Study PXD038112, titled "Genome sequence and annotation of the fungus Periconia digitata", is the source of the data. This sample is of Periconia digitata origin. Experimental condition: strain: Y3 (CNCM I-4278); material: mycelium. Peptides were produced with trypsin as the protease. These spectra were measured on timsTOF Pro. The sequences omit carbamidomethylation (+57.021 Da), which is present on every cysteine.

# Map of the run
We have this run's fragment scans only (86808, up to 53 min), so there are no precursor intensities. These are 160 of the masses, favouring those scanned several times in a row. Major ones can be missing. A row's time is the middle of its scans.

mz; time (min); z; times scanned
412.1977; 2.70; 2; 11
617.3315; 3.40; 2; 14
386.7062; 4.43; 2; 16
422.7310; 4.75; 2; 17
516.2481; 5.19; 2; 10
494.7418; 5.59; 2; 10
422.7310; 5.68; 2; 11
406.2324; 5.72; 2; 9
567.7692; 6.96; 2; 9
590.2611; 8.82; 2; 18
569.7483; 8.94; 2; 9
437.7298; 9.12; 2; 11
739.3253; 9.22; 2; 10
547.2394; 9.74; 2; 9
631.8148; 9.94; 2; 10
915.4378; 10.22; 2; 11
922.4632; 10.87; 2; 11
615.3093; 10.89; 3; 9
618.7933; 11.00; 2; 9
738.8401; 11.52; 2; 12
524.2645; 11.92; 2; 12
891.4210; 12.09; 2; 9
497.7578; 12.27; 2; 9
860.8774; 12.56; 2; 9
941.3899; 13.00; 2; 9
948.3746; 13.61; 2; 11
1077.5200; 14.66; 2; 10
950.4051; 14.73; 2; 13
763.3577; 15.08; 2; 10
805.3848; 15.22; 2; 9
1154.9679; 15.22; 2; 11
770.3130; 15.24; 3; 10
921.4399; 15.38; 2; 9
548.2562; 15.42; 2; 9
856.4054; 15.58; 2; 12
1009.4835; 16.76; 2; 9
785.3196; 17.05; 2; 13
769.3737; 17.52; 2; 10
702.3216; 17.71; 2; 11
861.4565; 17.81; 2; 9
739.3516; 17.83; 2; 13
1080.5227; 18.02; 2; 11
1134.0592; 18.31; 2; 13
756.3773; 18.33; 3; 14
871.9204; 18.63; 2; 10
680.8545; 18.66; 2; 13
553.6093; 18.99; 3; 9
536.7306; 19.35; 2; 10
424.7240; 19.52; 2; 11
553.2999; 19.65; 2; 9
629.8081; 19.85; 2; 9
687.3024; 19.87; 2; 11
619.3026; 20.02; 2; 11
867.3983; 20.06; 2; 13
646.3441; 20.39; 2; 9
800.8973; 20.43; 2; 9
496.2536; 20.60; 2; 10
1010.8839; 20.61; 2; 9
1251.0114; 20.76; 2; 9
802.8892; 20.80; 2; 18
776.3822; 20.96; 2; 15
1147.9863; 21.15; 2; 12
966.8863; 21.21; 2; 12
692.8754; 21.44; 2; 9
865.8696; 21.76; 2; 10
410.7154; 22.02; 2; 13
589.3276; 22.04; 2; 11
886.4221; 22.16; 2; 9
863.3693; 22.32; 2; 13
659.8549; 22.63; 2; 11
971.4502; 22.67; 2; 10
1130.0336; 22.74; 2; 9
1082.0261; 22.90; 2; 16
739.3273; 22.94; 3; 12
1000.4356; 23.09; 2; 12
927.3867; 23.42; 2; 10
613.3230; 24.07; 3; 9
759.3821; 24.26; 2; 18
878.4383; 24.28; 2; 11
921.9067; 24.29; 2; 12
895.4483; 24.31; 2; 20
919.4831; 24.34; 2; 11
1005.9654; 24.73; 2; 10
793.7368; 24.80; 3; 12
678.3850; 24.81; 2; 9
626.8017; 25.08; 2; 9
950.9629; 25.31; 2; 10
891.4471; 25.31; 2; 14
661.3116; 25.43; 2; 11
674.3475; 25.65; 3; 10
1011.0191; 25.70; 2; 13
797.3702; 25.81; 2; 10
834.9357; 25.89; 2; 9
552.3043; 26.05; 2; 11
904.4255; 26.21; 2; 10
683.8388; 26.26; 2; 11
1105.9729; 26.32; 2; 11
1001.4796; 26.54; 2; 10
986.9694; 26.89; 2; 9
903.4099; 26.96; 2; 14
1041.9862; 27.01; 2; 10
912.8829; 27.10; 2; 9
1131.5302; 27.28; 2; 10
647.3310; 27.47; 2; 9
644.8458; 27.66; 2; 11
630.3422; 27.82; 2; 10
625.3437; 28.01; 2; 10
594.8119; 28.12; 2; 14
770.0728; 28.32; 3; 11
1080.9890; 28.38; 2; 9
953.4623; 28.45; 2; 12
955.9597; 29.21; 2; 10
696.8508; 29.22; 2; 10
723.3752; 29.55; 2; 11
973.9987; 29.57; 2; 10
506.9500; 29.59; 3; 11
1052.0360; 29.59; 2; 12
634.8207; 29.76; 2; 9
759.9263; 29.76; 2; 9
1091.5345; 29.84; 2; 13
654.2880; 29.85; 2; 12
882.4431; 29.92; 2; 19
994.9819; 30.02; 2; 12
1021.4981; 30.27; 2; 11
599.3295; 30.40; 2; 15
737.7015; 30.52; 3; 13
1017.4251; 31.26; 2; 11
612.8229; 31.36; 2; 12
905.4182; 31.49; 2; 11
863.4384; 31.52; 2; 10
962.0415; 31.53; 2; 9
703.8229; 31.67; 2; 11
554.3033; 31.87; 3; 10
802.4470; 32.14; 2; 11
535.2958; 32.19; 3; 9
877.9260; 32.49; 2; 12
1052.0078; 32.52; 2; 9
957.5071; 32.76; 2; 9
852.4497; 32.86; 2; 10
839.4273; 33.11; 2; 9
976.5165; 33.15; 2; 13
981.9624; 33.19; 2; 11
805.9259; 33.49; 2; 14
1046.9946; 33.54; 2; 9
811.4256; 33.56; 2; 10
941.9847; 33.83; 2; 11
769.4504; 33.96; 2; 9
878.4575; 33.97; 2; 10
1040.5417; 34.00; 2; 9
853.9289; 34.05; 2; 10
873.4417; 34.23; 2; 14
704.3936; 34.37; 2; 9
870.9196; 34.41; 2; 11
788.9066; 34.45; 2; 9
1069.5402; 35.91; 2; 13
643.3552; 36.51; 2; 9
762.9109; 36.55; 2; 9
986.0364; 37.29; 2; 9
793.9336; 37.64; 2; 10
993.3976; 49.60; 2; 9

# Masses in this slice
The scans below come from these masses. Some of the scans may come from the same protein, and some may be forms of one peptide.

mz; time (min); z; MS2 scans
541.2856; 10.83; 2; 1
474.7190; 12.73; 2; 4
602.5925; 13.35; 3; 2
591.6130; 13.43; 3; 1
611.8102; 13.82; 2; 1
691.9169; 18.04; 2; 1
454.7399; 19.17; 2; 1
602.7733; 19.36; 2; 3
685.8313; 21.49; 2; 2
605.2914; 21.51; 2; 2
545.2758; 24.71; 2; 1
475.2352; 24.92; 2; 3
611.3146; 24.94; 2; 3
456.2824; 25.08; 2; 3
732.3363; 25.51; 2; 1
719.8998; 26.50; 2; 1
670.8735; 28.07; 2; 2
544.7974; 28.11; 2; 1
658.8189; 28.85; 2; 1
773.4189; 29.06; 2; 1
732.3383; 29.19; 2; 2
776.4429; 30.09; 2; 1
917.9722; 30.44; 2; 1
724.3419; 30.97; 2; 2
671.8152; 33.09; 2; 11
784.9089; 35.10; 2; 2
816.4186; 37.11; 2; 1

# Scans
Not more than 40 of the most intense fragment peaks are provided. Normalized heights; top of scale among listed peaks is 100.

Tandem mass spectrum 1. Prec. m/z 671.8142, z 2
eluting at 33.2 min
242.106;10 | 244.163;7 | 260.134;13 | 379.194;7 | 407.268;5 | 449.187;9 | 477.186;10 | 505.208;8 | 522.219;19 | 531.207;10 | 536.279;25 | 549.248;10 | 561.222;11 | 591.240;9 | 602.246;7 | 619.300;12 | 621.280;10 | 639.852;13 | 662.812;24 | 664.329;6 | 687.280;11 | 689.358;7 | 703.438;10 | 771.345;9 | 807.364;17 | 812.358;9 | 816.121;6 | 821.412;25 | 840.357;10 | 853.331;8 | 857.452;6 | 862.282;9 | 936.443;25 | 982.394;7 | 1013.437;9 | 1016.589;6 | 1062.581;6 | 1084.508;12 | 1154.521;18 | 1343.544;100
Identified fragments:
m/z 821.412: y6
m/z 936.443: y7
m/z 536.279: y4
m/z 662.812: precursor-H2O²⁺
m/z 522.219: b5
m/z 807.364: b7
m/z 619.300: y10-H2O²⁺
m/z 244.163: y2
Candidate peptides: {"STAFDWVYEKP": "90%"}

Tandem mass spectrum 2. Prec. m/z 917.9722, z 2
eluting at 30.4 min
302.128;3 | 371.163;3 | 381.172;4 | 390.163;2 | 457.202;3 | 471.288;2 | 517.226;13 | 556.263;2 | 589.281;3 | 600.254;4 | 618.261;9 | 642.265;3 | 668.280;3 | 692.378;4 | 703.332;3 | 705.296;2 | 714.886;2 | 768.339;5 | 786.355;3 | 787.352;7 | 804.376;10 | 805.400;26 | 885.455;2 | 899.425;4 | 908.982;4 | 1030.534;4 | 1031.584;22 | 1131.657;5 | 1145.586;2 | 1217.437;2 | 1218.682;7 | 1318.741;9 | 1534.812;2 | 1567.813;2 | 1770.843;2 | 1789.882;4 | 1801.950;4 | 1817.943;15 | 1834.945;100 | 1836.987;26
Identified fragments:
m/z 1834.945: precursor
m/z 805.400: y7
m/z 1031.584: y9
m/z 517.226: b5
m/z 804.376: b8
m/z 618.261: b6
m/z 1318.741: y12
m/z 787.352: b8-NH3
m/z 908.982: precursor-H2O²⁺
m/z 899.425: b9-H2O
m/z 1030.534: b10
m/z 600.254: b6-H2O
m/z 786.355: b8-H2O
m/z 371.163: b4-H2O
m/z 302.128: b3
m/z 471.288: y4
m/z 714.886: y13-H2O²⁺
m/z 705.296: b7
Candidate peptides: {"TEASQTSVILNYGLNPK": "90%"}

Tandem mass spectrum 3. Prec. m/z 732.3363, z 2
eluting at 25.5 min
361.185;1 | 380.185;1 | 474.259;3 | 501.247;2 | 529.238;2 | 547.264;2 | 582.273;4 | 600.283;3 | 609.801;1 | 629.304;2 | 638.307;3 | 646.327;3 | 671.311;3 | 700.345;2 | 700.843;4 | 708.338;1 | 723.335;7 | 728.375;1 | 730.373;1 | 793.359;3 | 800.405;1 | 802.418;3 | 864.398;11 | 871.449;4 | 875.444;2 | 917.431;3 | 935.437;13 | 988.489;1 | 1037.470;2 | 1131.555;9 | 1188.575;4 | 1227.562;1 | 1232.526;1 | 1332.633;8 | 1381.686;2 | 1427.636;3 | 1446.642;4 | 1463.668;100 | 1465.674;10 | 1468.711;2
Identified fragments:
m/z 1463.668: precursor
m/z 935.437: y8
m/z 864.398: y7
m/z 1131.555: y10
m/z 1332.633: y13
m/z 723.335: precursor-H2O²⁺
m/z 1188.575: y11
m/z 582.273: b7-H2O
m/z 646.327: y5
m/z 917.431: b10
m/z 793.359: y6
m/z 638.307: y12²⁺
m/z 671.311: b8
m/z 600.283: b7
m/z 529.238: b6
m/z 547.264: y4
m/z 629.304: y5-NH3
m/z 501.247: a6
m/z 1232.526: b12
m/z 361.185: y3
m/z 800.405: y7-CH4SO
Candidate peptides: {"MGSGPVAAM[Oxidation]VWEGR": "99%"}

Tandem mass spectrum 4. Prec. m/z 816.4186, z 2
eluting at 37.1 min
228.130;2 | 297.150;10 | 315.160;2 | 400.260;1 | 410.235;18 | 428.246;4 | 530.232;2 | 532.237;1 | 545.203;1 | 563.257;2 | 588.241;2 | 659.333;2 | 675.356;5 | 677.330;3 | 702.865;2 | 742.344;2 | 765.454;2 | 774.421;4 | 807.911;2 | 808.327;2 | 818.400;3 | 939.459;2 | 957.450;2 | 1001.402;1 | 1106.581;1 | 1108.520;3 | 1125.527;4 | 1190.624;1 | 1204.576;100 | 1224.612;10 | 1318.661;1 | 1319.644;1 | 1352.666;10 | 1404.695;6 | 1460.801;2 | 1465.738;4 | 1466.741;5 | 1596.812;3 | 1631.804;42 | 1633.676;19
Identified fragments:
m/z 1204.576: y11
m/z 1631.804: precursor
m/z 410.235: b4-H2O
m/z 297.150: b3-H2O
m/z 1404.695: y13
m/z 675.356: y6
m/z 428.246: b4
m/z 774.421: y7
m/z 807.911: precursor-NH3²⁺
m/z 228.130: b2
m/z 659.333: y12²⁺
m/z 939.459: b9-H2O
m/z 957.450: b9
m/z 315.160: b3
Candidate peptides: {"NISIPSDMVGCIIGR": "80%"}

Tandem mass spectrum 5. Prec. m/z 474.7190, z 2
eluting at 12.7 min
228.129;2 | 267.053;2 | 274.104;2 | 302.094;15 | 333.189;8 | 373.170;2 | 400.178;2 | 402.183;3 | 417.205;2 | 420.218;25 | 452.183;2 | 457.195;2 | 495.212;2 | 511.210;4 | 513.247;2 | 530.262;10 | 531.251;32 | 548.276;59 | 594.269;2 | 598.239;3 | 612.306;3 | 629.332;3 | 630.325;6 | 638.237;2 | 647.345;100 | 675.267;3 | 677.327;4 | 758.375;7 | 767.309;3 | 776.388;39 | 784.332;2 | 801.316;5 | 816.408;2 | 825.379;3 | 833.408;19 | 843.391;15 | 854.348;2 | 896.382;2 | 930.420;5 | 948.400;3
Identified fragments:
m/z 647.345: y5
m/z 548.276: y4
m/z 776.388: y6
m/z 531.251: y4-NH3
m/z 420.218: y3
m/z 833.408: y7
m/z 302.094: b3
m/z 530.262: y4-H2O
m/z 333.189: y2
m/z 758.375: y6-H2O
m/z 630.325: y5-NH3
m/z 511.210: b5-H2O
m/z 629.332: y5-H2O
m/z 598.239: b6-H2O
m/z 784.332: b7-H2O
m/z 417.205: y7²⁺
m/z 274.104: a3
Candidate peptides: {"DGEVQSWK": "99%"}

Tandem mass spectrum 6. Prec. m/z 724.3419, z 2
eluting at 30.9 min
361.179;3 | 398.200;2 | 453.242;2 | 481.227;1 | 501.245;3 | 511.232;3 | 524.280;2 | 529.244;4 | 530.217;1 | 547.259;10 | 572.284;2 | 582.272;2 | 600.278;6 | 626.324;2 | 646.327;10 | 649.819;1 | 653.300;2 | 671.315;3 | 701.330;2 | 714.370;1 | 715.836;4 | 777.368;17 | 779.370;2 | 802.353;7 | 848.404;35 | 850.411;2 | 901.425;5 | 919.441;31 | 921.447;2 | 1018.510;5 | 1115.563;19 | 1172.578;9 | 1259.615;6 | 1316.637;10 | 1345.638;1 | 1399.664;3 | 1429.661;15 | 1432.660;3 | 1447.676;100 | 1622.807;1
Compared with scan 3, the neutral mass is about 15.99 Da lighter. The peaks in common include scan 3's b6, b7, b8, y3, y4 and y5. Moved by the same mass: scan 3's b10 to 901.425, y6 to 777.368, y7 to 848.404, y8 to 919.441, y10 to 1115.563.
Identified fragments:
m/z 1447.676: precursor
m/z 848.404: y7
m/z 919.441: y8
m/z 1115.563: y10
m/z 777.368: y6
m/z 1316.637: y13
m/z 547.259: y4
m/z 646.327: y5
m/z 1172.578: y11
m/z 802.353: b9
m/z 1259.615: y12
m/z 600.278: b7
m/z 901.425: b10
m/z 1018.510: y9
m/z 529.244: b6
m/z 671.315: b8
m/z 511.232: b6-H2O
m/z 361.179: y3
m/z 501.245: y9-NH3²⁺
m/z 653.300: b8-H2O
m/z 582.272: b7-H2O
m/z 572.284: a7
m/z 649.819: y13-H2O²⁺
Candidate peptides: {"MGSGPVAAMVWEGR": "99%"}

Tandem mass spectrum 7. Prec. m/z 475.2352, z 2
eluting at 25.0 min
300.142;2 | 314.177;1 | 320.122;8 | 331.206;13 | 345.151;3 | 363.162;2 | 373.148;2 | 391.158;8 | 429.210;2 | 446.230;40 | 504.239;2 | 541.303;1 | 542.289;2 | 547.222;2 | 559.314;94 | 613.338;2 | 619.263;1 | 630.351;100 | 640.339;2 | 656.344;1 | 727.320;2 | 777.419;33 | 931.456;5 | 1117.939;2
Identified fragments:
m/z 630.351: y6
m/z 559.314: y5
m/z 446.230: y4
m/z 777.419: y7
m/z 331.206: y3
m/z 391.158: b4
m/z 320.122: b3
m/z 429.210: y4-NH3
m/z 542.289: y5-NH3
m/z 504.239: b5
m/z 363.162: a4
m/z 373.148: b4-H2O
m/z 619.263: b6
m/z 541.303: y5-H2O
m/z 314.177: y3-NH3
Candidate peptides: {"GDFALDVGR": "99%"}

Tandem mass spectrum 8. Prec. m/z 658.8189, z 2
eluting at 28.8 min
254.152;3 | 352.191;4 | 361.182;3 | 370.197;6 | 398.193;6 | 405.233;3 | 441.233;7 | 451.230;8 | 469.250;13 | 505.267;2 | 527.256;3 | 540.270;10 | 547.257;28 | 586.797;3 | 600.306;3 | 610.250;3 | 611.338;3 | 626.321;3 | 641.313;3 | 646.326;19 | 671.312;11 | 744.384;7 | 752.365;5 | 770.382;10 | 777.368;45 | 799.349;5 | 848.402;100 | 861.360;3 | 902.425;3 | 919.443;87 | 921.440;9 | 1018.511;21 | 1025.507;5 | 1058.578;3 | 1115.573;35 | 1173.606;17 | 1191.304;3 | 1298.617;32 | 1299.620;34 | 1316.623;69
Relative to scan 6, the neutral mass is about 131.05 Da lighter. The peaks in common include scan 6's y3, y4, y5, y6, y7, y8, y9 and y10. Moved by the same mass: scan 6's b8 to 540.270 (b7 here), b9 to 671.312 (b8 here), b10 to 770.382 (b9 here).
Identified fragments:
m/z 848.402: y7
m/z 919.443: y8
m/z 777.368: y6
m/z 1115.573: y10
m/z 547.257: y4
m/z 1018.511: y9
m/z 646.326: y5
m/z 671.312: b8
m/z 770.382: b9
m/z 540.270: b7
m/z 451.230: b6-H2O
m/z 752.365: b9-H2O
m/z 902.425: y8-NH3
m/z 586.797: y11²⁺
m/z 361.182: y3
Candidate peptides: {"GSGPVAAMVWEGR": "99%"}

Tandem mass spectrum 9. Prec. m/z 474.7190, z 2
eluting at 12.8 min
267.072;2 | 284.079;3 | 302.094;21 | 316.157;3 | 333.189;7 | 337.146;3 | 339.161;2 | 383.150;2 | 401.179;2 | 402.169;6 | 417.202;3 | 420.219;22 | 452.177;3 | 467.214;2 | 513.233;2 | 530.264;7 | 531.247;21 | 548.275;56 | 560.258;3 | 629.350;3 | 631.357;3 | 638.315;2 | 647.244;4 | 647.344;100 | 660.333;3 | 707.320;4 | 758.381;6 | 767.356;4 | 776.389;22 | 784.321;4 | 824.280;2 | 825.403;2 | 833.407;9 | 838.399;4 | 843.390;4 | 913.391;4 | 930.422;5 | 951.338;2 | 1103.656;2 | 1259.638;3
Same precursor as scan 5 and at about the same time. Recurring here: that scan's b3, y2, y3, y4, y5, y6, y7 and y7²⁺.
Identified fragments:
m/z 647.344: y5
m/z 548.275: y4
m/z 776.389: y6
m/z 420.219: y3
m/z 531.247: y4-NH3
m/z 302.094: b3
m/z 833.407: y7
m/z 530.264: y4-H2O
m/z 333.189: y2
m/z 758.381: y6-H2O
m/z 784.321: b7-H2O
m/z 417.202: y7²⁺
m/z 383.150: b4-H2O
Candidate peptides: {"DGEVQSWK": "99%"}

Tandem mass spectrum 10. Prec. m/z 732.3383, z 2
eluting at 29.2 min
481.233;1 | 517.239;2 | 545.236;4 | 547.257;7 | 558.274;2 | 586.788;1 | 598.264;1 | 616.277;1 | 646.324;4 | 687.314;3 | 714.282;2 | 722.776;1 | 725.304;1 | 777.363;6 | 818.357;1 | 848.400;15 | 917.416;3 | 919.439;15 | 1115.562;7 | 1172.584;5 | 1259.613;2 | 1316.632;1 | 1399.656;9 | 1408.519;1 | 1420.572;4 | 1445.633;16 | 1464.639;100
The same precursor as scan 3, but 4 min later. A modification may sit on another residue here, which would move the fragments between the two sites. Shared peaks include that scan's b10, y4 and y5.
Identified fragments:
m/z 919.439: y8
m/z 848.400: y7
m/z 547.257: y4
m/z 1115.562: y10
m/z 777.363: y6
m/z 1172.584: y11
m/z 646.324: y5
m/z 545.236: b6
m/z 687.314: b8
m/z 917.416: b10
m/z 517.239: a6
m/z 558.274: y10²⁺
m/z 1259.613: y12
m/z 1316.632: y13
m/z 598.264: b7-H2O
m/z 616.277: b7
m/z 818.357: b9
m/z 586.788: y11²⁺
Candidate peptides: {"M[Oxidation]GSGPVAAMVWEGR": "99%"}

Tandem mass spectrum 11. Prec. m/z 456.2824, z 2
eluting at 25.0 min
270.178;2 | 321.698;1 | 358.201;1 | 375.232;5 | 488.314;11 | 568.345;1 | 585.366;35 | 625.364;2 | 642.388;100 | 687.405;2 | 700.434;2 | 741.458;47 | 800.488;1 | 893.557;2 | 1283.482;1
Identified fragments:
m/z 642.388: y6
m/z 741.458: y7
m/z 585.366: y5
m/z 488.314: y4
m/z 375.232: y3
m/z 625.364: y6-NH3
m/z 270.178: b3
m/z 358.201: y3-NH3
m/z 568.345: y5-NH3
m/z 321.698: y6²⁺
Candidate peptides: {"GLVGPIISR": "99%"}

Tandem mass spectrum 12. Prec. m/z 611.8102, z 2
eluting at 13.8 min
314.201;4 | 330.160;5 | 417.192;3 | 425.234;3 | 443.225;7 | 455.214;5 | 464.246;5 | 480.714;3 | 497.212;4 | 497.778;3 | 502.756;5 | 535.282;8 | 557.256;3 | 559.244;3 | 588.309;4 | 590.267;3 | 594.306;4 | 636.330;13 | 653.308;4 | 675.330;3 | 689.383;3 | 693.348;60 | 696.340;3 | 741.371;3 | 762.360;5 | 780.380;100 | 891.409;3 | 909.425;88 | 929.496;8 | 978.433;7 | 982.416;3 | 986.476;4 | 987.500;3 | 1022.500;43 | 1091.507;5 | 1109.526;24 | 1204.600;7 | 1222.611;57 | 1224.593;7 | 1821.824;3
Identified fragments:
m/z 780.380: y8
m/z 909.425: y9
m/z 693.348: y7
m/z 1022.500: y10
m/z 1109.526: y11
m/z 636.330: y6
m/z 535.282: y5
m/z 1091.507: y11-H2O
m/z 455.214: y9²⁺
m/z 762.360: y8-H2O
m/z 464.246: y4
m/z 502.756: y10-H2O²⁺
m/z 314.201: b3
m/z 741.371: b8-H2O
m/z 675.330: y7-H2O
m/z 891.409: y9-H2O
m/z 425.234: b4-H2O
Candidate peptides: {"LSIESGTATSTR": "99%"}

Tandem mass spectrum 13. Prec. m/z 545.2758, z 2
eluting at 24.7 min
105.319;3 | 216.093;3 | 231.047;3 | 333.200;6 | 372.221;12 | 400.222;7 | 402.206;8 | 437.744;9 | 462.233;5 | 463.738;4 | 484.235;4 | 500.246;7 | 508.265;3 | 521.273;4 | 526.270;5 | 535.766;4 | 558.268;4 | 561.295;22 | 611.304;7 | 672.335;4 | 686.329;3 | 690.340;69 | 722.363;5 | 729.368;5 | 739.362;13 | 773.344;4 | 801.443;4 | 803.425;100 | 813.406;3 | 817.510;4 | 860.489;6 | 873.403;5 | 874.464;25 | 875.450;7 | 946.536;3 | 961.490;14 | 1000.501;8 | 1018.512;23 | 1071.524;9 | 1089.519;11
Identified fragments:
m/z 803.425: y6
m/z 690.340: y5
m/z 874.464: y7
m/z 1018.512: y9
m/z 561.295: y4
m/z 961.490: y8
m/z 739.362: b8-H2O
m/z 372.221: a5
m/z 1000.501: y9-H2O
m/z 400.222: b5
m/z 462.233: y3
m/z 672.335: y5-H2O
m/z 216.093: b3
Candidate peptides: {"AGSALEVEWK": "99%"}

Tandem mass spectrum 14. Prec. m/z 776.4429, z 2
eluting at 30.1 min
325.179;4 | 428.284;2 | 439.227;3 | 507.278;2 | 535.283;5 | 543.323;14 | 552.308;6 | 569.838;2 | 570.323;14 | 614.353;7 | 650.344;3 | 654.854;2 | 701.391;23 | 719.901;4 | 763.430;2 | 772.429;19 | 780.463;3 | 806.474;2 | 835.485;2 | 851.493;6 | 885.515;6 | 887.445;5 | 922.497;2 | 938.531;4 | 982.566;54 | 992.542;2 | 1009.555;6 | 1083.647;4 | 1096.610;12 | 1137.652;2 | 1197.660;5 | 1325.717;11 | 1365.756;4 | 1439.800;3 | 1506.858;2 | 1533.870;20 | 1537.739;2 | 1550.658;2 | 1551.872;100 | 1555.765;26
Identified fragments:
m/z 1551.872: precursor
m/z 982.566: y10
m/z 701.391: y7
m/z 772.429: y8
m/z 543.323: y5
m/z 570.323: b6
m/z 1096.610: y11
m/z 1325.717: y14
m/z 614.353: y6
m/z 885.515: y9
m/z 552.308: b6-H2O
m/z 851.493: b9
m/z 1009.555: b11
m/z 1197.660: y12
m/z 719.901: y15²⁺
m/z 938.531: b10
m/z 650.344: b7-NH3
m/z 780.463: b8
m/z 654.854: y14-NH3²⁺
m/z 763.430: b8-NH3
m/z 992.542: b11-NH3
Candidate peptides: {"ILGATNPLASAPGTIR": "99%"}

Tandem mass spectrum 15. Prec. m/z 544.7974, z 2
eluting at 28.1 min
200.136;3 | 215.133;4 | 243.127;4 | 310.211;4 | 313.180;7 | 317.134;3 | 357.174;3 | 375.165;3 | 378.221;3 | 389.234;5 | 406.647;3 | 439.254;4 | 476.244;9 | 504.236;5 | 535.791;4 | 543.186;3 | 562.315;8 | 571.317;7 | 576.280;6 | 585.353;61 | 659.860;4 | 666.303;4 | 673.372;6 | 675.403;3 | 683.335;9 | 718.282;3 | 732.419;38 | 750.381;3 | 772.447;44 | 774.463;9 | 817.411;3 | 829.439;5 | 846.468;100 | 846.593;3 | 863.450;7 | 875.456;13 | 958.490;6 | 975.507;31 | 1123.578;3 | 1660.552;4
Identified fragments:
m/z 846.468: y7
m/z 585.353: y5
m/z 732.419: y6
m/z 975.507: y8
m/z 683.335: b6-NH3
m/z 476.244: a4
m/z 958.490: y8-NH3
m/z 829.439: y7-NH3
m/z 389.234: y3
m/z 504.236: b4
m/z 243.127: b2
m/z 535.791: precursor-H2O²⁺
m/z 215.133: a2
m/z 310.211: int(PVL)
m/z 357.174: b3
Candidate peptides: {"LENFPVLEK": "99%"}

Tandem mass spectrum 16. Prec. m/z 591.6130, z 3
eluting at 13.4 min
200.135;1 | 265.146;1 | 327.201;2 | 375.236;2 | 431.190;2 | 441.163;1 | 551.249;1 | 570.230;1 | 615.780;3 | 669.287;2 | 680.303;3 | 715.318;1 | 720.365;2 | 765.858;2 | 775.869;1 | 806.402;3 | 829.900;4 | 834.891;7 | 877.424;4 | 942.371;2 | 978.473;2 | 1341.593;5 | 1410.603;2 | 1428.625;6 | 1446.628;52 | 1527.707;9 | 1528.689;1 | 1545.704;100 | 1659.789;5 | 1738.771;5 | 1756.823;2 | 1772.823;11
Identified fragments:
m/z 1545.704: y14
m/z 1446.628: y13
m/z 1772.823: precursor
m/z 1527.707: y14-H2O
m/z 1428.625: y13-H2O
m/z 1341.593: y12-H2O
m/z 877.424: y8
m/z 829.900: y15²⁺
m/z 680.303: y12²⁺
m/z 806.402: y7
m/z 615.780: y11²⁺
m/z 327.201: b3
m/z 978.473: y9
m/z 375.236: y3
m/z 1528.689: y14-NH3
m/z 200.135: a2
m/z 715.318: y13-NH3²⁺
Candidate peptides: {"NLVSEDHTASDTQSIR": "99%"}

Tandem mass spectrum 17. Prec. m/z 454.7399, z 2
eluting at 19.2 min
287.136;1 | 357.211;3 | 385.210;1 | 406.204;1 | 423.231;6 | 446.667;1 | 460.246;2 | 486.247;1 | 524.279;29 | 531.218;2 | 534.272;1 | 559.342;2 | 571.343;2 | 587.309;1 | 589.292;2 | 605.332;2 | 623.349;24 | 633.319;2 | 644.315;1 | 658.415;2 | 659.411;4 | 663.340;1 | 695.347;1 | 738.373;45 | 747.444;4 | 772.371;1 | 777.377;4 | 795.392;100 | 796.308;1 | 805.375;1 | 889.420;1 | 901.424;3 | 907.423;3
Identified fragments:
m/z 795.392: y7
m/z 738.373: y6
m/z 524.279: y4
m/z 623.349: y5
m/z 423.231: y3
m/z 777.377: y7-H2O
m/z 357.211: a4
m/z 605.332: y5-H2O
m/z 633.319: b6
m/z 486.247: b5
m/z 385.210: b4
m/z 406.204: y3-NH3
Candidate peptides: {"LGDVTFTR": "99%"}

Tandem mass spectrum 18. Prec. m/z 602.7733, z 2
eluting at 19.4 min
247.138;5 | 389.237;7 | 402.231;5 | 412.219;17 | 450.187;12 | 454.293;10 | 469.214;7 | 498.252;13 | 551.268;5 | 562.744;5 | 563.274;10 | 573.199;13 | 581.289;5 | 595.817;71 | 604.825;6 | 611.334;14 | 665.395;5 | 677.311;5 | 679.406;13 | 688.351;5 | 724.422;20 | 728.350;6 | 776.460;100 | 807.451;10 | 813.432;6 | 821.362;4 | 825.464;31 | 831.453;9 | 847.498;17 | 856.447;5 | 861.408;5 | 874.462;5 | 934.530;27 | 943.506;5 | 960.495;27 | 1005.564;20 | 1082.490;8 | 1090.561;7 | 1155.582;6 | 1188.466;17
Identified fragments: none
Candidate peptides: no reliable match

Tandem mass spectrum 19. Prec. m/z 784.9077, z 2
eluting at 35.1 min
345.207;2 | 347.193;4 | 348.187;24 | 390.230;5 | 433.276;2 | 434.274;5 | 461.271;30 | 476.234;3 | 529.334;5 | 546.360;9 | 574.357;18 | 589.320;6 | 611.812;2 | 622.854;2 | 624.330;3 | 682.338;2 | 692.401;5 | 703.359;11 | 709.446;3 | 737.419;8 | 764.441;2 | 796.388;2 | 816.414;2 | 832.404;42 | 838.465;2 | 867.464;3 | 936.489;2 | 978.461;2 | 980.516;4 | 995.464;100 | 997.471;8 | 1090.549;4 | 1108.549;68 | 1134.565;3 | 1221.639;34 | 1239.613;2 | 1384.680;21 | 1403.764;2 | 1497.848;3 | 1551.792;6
Identified fragments:
m/z 995.464: y8
m/z 1108.549: y9
m/z 832.404: y7
m/z 1221.639: y10
m/z 461.271: b4
m/z 348.187: b3
m/z 1384.680: y11
m/z 574.357: b5
m/z 703.359: y6
m/z 546.360: a5
m/z 737.419: b6
m/z 589.320: y5
m/z 1090.549: y9-H2O
m/z 347.193: y3
m/z 980.516: b8
m/z 476.234: y4
m/z 433.276: a4
m/z 978.461: y8-NH3
Candidate peptides: {"ALYLLYENLEAEK": "99%"}

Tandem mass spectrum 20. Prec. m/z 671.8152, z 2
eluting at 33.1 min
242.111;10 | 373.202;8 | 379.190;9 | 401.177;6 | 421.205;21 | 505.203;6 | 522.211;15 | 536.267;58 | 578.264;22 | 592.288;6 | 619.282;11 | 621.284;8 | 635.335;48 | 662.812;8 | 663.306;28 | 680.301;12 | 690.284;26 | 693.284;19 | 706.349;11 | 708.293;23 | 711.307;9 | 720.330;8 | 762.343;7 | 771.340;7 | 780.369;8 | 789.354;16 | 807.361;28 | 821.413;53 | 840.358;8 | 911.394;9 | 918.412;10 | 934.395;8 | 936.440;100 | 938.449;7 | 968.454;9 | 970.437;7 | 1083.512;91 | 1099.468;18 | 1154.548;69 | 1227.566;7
The same precursor as scan 1 and at about the same time. Shared peaks include that scan's b5, b7, y4, y6 and y7.
Identified fragments:
m/z 936.440: y7
m/z 1083.512: y8
m/z 1154.548: y9
m/z 536.267: y4
m/z 821.413: y6
m/z 635.335: y5
m/z 663.306: precursor-NH3²⁺
m/z 807.361: b7
m/z 690.284: b6-H2O
m/z 708.293: b6
m/z 421.205: int(YEK)
m/z 1099.468: b9
m/z 789.354: b7-H2O
m/z 522.211: b5
m/z 680.301: a6
m/z 619.282: y10-H2O²⁺
m/z 918.412: y7-H2O
m/z 242.111: b3-H2O
m/z 373.202: y3
m/z 662.812: precursor-H2O²⁺
m/z 1227.566: b10
m/z 970.437: b8
m/z 401.177: int(DWV)
Candidate peptides: {"STAFDWVYEKP": "99%"}

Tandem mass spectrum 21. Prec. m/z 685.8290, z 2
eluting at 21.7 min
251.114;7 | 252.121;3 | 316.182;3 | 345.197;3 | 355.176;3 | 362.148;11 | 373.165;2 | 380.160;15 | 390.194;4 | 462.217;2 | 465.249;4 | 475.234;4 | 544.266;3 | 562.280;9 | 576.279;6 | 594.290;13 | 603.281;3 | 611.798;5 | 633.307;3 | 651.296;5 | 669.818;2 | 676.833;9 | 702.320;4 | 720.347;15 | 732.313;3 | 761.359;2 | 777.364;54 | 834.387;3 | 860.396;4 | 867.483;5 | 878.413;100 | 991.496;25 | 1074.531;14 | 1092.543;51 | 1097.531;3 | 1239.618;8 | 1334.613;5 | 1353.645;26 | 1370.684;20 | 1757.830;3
Identified fragments:
m/z 878.413: y9
m/z 777.364: y8
m/z 1092.543: y11
m/z 991.496: y10
m/z 720.347: y7
m/z 380.160: b3
m/z 1074.531: y11-H2O
m/z 594.290: b5
m/z 362.148: b3-H2O
m/z 562.280: y5
m/z 1239.618: y12
m/z 576.279: b5-H2O
m/z 611.798: y12-NH3²⁺
m/z 860.396: y9-H2O
m/z 475.234: b4-H2O
m/z 390.194: y3
m/z 544.266: y5-H2O
m/z 633.307: b6-H2O
m/z 316.182: int(TIT)
m/z 373.165: y3-NH3
Candidate peptides: {"MFTITGSATANEK": "99%"}

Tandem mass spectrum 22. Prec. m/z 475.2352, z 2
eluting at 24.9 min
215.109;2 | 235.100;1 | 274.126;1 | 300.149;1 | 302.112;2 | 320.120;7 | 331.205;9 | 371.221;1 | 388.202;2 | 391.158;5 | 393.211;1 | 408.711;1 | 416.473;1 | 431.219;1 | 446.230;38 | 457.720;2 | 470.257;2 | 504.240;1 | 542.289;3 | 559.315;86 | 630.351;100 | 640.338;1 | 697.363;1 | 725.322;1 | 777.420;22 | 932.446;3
The same precursor as scan 7 and at about the same time. Recurring here: that scan's b3, b4, b5, y3, y4, y5, y6 and y7.
Identified fragments:
m/z 630.351: y6
m/z 559.315: y5
m/z 446.230: y4
m/z 777.420: y7
m/z 331.205: y3
m/z 320.120: b3
m/z 391.158: b4
m/z 542.289: y5-NH3
m/z 302.112: b3-H2O
m/z 215.109: y4-NH3²⁺
m/z 504.240: b5
Candidate peptides: {"GDFALDVGR": "99%"}

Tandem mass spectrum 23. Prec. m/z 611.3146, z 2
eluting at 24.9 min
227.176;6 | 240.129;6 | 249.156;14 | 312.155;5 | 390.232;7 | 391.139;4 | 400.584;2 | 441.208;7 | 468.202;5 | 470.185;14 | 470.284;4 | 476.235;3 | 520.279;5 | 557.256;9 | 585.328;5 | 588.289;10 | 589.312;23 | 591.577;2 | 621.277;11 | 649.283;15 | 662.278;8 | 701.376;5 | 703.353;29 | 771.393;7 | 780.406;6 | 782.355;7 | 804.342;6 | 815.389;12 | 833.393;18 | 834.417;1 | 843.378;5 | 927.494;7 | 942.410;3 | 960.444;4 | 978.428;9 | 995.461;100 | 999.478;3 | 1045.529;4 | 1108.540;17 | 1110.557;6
Against scan 19, the neutral mass is about 347.19 Da lighter. The peaks in common include scan 19's y4, y5, y6, y8 and y9. Moved by the same mass: that scan's b5 to 227.176 (b2 here), b6 to 390.232 (b3 here).
Identified fragments:
m/z 995.461: y8
m/z 703.353: y6
m/z 589.312: y5
m/z 1108.540: y9
m/z 815.389: y7-NH3
m/z 978.428: y8-NH3
m/z 390.232: b3
m/z 227.176: b2
m/z 476.235: y4
Candidate peptides: {"LLYENLEAEK": "99%"}

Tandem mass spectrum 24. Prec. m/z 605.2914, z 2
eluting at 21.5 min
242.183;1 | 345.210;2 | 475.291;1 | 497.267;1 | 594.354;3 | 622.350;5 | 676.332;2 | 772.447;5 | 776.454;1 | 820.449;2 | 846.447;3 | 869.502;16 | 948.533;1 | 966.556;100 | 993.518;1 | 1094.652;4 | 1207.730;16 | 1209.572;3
Identified fragments: none
Candidate peptides: no confident match

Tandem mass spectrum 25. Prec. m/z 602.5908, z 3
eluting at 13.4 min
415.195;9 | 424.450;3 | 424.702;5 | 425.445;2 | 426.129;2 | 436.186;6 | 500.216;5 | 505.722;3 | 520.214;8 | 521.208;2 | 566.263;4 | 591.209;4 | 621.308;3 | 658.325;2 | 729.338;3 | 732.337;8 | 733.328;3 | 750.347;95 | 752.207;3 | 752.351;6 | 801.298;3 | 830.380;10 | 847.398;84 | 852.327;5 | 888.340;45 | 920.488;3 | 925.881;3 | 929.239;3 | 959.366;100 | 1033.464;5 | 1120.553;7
Identified fragments:
m/z 750.347: y6
m/z 847.398: y7
m/z 888.340: b9
m/z 415.195: y7-H2O²⁺
m/z 732.337: y6-H2O
m/z 1033.464: y9
m/z 566.263: y4
m/z 521.208: b6-H2O
Candidate peptides: {"TGHGADFSDAPPSYNNR": "90%"}

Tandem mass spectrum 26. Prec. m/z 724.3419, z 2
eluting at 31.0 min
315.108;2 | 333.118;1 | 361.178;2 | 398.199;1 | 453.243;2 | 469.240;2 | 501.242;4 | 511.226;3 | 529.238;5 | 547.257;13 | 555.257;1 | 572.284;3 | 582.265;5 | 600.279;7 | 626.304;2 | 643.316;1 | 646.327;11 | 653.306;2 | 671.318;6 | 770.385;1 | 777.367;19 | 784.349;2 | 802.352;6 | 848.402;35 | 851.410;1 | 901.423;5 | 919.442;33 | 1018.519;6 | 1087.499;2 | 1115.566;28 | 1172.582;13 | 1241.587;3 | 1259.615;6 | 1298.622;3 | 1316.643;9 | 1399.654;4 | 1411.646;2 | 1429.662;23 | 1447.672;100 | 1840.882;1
The same precursor as scan 6 and at about the same time. Shared peaks include that scan's y6, y7, y8, y9, y10, y11, y12 and y13.
Identified fragments:
m/z 1447.672: precursor
m/z 848.402: y7
m/z 919.442: y8
m/z 1115.566: y10
m/z 777.367: y6
m/z 1172.582: y11
m/z 547.257: y4
m/z 646.327: y5
m/z 1316.643: y13
m/z 600.279: b7
m/z 1259.615: y12
m/z 1018.519: y9
m/z 671.318: b8
m/z 802.352: b9
m/z 529.238: b6
m/z 901.423: b10
m/z 582.265: b7-H2O
m/z 501.242: y9-NH3²⁺
m/z 1298.622: y13-H2O
m/z 1241.587: y12-H2O
m/z 511.226: b6-H2O
m/z 572.284: a7
m/z 653.306: b8-H2O
m/z 361.178: y3
m/z 784.349: b9-H2O
m/z 315.108: b4-H2O
m/z 1087.499: b11
m/z 333.118: b4
m/z 643.316: a8
Candidate peptides: {"MGSGPVAAMVWEGR": "99%"}

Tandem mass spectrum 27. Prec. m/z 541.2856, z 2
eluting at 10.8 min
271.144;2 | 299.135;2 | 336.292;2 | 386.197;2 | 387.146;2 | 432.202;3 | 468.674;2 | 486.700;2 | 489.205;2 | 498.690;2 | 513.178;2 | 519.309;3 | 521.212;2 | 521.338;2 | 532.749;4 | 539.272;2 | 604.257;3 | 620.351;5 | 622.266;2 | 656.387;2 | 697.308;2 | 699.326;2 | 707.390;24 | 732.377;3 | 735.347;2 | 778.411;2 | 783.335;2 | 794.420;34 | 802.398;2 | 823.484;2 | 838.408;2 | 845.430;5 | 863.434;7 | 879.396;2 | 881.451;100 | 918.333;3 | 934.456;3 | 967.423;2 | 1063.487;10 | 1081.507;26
Identified fragments:
m/z 881.451: y9
m/z 794.420: y8
m/z 707.390: y7
m/z 863.434: y9-H2O
m/z 620.351: y6
m/z 519.309: y5
Candidate peptides: {"SLSSSTSATIK": "99%"}

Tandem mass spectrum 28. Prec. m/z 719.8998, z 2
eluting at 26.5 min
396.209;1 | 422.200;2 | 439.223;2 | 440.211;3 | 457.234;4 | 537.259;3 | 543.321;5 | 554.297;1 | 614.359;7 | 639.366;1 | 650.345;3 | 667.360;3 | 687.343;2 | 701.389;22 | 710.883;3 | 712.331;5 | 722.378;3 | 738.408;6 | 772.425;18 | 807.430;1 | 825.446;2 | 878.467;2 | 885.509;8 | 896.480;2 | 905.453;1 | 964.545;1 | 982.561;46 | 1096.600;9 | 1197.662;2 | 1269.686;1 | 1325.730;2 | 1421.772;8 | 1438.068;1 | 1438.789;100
Compared with scan 14, this peptide measures about 113.09 Da lighter. Shared peaks include scan 14's y5, y6, y7, y8, y9, y10, y11 and y12. Moved by the same mass: that scan's b6 to 457.234 (b5 here), b9 to 738.408 (b8 here), b10 to 825.446 (b9 here), b11 to 896.480 (b10 here).
Identified fragments:
m/z 1438.789: precursor
m/z 982.561: y10
m/z 701.389: y7
m/z 772.425: y8
m/z 1096.600: y11
m/z 885.509: y9
m/z 614.359: y6
m/z 738.408: b8
m/z 543.321: y5
m/z 457.234: b5
m/z 650.345: b7-NH3
m/z 440.211: b5-NH3
m/z 537.259: b6-NH3
m/z 710.883: precursor-H2O²⁺
m/z 439.223: b5-H2O
m/z 1197.662: y12
m/z 896.480: b10
m/z 825.446: b9
m/z 878.467: b10-H2O
m/z 964.545: y10-H2O
m/z 554.297: b6
m/z 807.430: b9-H2O
Candidate peptides: {"LGATNPLASAPGTIR": "99%"}

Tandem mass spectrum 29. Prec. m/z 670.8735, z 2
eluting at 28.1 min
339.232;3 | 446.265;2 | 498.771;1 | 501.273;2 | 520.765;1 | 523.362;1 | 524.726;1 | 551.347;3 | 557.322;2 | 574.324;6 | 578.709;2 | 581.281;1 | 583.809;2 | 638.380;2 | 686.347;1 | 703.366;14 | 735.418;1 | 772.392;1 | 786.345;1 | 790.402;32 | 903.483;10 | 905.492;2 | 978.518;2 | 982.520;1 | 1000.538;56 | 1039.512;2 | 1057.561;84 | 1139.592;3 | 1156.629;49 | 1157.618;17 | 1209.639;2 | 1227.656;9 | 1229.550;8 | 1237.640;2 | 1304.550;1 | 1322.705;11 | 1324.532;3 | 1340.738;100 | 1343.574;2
Identified fragments: none
Candidate peptides: unknown

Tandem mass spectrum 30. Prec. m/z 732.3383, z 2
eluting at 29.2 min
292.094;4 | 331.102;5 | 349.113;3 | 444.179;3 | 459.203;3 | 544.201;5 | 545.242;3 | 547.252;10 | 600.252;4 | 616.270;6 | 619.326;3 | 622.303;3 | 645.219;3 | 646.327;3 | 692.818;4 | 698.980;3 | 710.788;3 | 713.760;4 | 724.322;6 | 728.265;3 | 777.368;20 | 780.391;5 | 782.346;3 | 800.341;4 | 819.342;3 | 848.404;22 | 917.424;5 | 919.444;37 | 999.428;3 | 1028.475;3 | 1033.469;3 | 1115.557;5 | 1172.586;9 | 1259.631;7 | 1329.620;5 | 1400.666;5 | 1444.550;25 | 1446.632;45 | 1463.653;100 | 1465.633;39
Same precursor as scan 10 and at about the same time. The peaks in common include that scan's y4, y5, y6, y7, y8, y10, y11 and y12.
Identified fragments:
m/z 919.444: y8
m/z 848.404: y7
m/z 777.368: y6
m/z 547.252: y4
m/z 1172.586: y11
m/z 1259.631: y12
m/z 616.270: b7
m/z 917.424: b10
m/z 1115.557: y10
m/z 331.102: b4-H2O
m/z 800.341: b9-H2O
m/z 292.094: b3
m/z 646.327: y5
m/z 349.113: b4
m/z 545.242: b6
Candidate peptides: {"M[Oxidation]GSGPVAAMVWEGR": "99%"}

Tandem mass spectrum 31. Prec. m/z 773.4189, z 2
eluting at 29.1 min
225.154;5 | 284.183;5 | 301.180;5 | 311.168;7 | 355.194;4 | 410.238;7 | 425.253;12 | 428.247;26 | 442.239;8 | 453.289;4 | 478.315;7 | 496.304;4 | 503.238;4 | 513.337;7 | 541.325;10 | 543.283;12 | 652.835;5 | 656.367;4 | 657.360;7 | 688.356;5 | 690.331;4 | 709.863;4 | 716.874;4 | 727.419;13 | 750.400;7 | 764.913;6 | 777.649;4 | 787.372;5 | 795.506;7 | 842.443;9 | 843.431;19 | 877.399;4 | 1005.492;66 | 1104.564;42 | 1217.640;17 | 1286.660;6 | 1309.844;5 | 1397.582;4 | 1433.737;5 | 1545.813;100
Identified fragments:
m/z 1545.813: precursor
m/z 1005.492: y9
m/z 1104.564: y10
m/z 1217.640: y11
m/z 727.419: y7
m/z 543.283: y5
m/z 541.325: b6
m/z 842.443: y8
m/z 442.239: y4
m/z 311.168: b4-H2O
m/z 513.337: a6
m/z 1286.660: y12-H2O
m/z 764.913: precursor-NH3²⁺
m/z 652.835: y12²⁺
m/z 688.356: y13²⁺
m/z 716.874: y14²⁺
m/z 355.194: y7-H2O²⁺
m/z 656.367: y6
Candidate peptides: {"LGASLVYDAITTGHK": "99%"}

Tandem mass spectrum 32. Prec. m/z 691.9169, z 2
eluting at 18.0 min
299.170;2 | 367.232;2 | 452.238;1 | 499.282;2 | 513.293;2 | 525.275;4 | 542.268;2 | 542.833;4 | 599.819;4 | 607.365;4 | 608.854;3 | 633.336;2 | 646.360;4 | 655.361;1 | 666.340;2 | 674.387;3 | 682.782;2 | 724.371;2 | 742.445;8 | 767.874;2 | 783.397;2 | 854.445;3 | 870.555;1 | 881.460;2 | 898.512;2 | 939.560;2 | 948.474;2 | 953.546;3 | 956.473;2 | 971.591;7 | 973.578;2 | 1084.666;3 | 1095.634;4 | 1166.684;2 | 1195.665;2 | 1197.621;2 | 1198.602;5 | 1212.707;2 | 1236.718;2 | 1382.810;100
Identified fragments:
m/z 742.445: y8
m/z 971.591: y10
m/z 542.833: y11²⁺
m/z 953.546: b10
m/z 1084.666: y11
m/z 1212.707: y12
m/z 513.293: b5
m/z 1236.718: b13
m/z 299.170: b3
m/z 870.555: y9
Candidate peptides: {"GIQITKPASGIVAK": "99%"}

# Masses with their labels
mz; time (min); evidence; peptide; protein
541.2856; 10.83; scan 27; SLSSSTSATIK; MHD domain-containing protein (A0A9W4UGH3)
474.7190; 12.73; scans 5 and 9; DGEVQSWK; Nucleoside diphosphate kinase (A0A9W4U7X8)
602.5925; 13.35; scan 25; TGHGADFSDAPPSYNNR; K Homology domain-containing protein (A0A9W4UE15)
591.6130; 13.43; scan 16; NLVSEDHTASDTQSIR; MHD domain-containing protein (A0A9W4UGH3)
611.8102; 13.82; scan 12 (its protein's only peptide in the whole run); LSIESGTATSTR; MFS transporter (A0A9W4XLP3) (rests on one peptide)
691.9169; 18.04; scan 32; GIQITKPASGIVAK; Uncharacterized protein (A0A9W4XMB1)
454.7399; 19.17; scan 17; LGDVTFTR; MHD domain-containing protein (A0A9W4UGH3)
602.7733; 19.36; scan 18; not assigned; -
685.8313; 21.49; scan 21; MFTITGSATANEK; K Homology domain-containing protein (A0A9W4UE15)
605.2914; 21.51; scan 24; not assigned; -
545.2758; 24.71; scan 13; AGSALEVEWK; Uncharacterized protein (A0A9W4XMB1)
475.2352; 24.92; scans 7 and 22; GDFALDVGR; Nucleoside diphosphate kinase (A0A9W4U7X8)
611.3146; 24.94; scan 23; LLYENLEAEK; K Homology domain-containing protein (A0A9W4UE15)
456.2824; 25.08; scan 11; GLVGPIISR; Nucleoside diphosphate kinase (A0A9W4U7X8)
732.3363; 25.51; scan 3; MGSGPVAAM[Oxidation]VWEGR; Nucleoside diphosphate kinase (A0A9W4U7X8)
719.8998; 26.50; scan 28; LGATNPLASAPGTIR; Nucleoside diphosphate kinase (A0A9W4U7X8)
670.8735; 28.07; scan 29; not assigned; -
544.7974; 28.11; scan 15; LENFPVLEK; MHD domain-containing protein (A0A9W4UGH3)
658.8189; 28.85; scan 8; GSGPVAAMVWEGR; Nucleoside diphosphate kinase (A0A9W4U7X8)
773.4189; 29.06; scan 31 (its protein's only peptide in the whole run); LGASLVYDAITTGHK; Zn(2)-C6 fungal-type domain-containing protein (A0A9W4UBM3) (rests on one peptide)
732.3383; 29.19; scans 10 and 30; M[Oxidation]GSGPVAAMVWEGR; Nucleoside diphosphate kinase (A0A9W4U7X8)
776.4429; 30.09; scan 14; ILGATNPLASAPGTIR; Nucleoside diphosphate kinase (A0A9W4U7X8)
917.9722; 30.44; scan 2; TEASQTSVILNYGLNPK; MHD domain-containing protein (A0A9W4UGH3)
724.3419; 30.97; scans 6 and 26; MGSGPVAAMVWEGR; Nucleoside diphosphate kinase (A0A9W4U7X8)
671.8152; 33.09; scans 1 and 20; STAFDWVYEKP; Nucleoside diphosphate kinase (A0A9W4U7X8)
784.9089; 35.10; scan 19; ALYLLYENLEAEK; K Homology domain-containing protein (A0A9W4UE15)
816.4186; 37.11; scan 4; NISIPSDMVGCIIGR (uncertain); K Homology domain-containing protein (A0A9W4UE15), if the peptide is right

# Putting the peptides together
- Scans 1, 3, 5, 6, 7, 8, 9, 10, 11, 14, 20, 22, 26, 28 and 30: 8 peptides of Nucleoside diphosphate kinase (PDIGIT_LOCUS3089, A0A9W4U7X8). These scans cover residues 51-59, 100-113, 122-146 and 168-186 of its 186 residues.
- Scans 2, 15, 16, 17 and 27: 5 peptides of MHD domain-containing protein (PDIGIT_LOCUS7633, A0A9W4UGH3). These scans cover residues 90-105, 109-119, 175-183, 240-256 and 304-311 of its 399 residues.
- Scans 13 and 32: 2 peptides of Uncharacterized protein (PDIGIT_LOCUS10313, A0A9W4XMB1). These scans cover residues 21-44 of its 264 residues.
- Scans 19, 21, 23 and 25: 4 peptides of K Homology domain-containing protein (PDIGIT_LOCUS6228, A0A9W4UE15). These scans cover residues 382-398 and 468-493 of its 501 residues. Scan 4 may belong here too.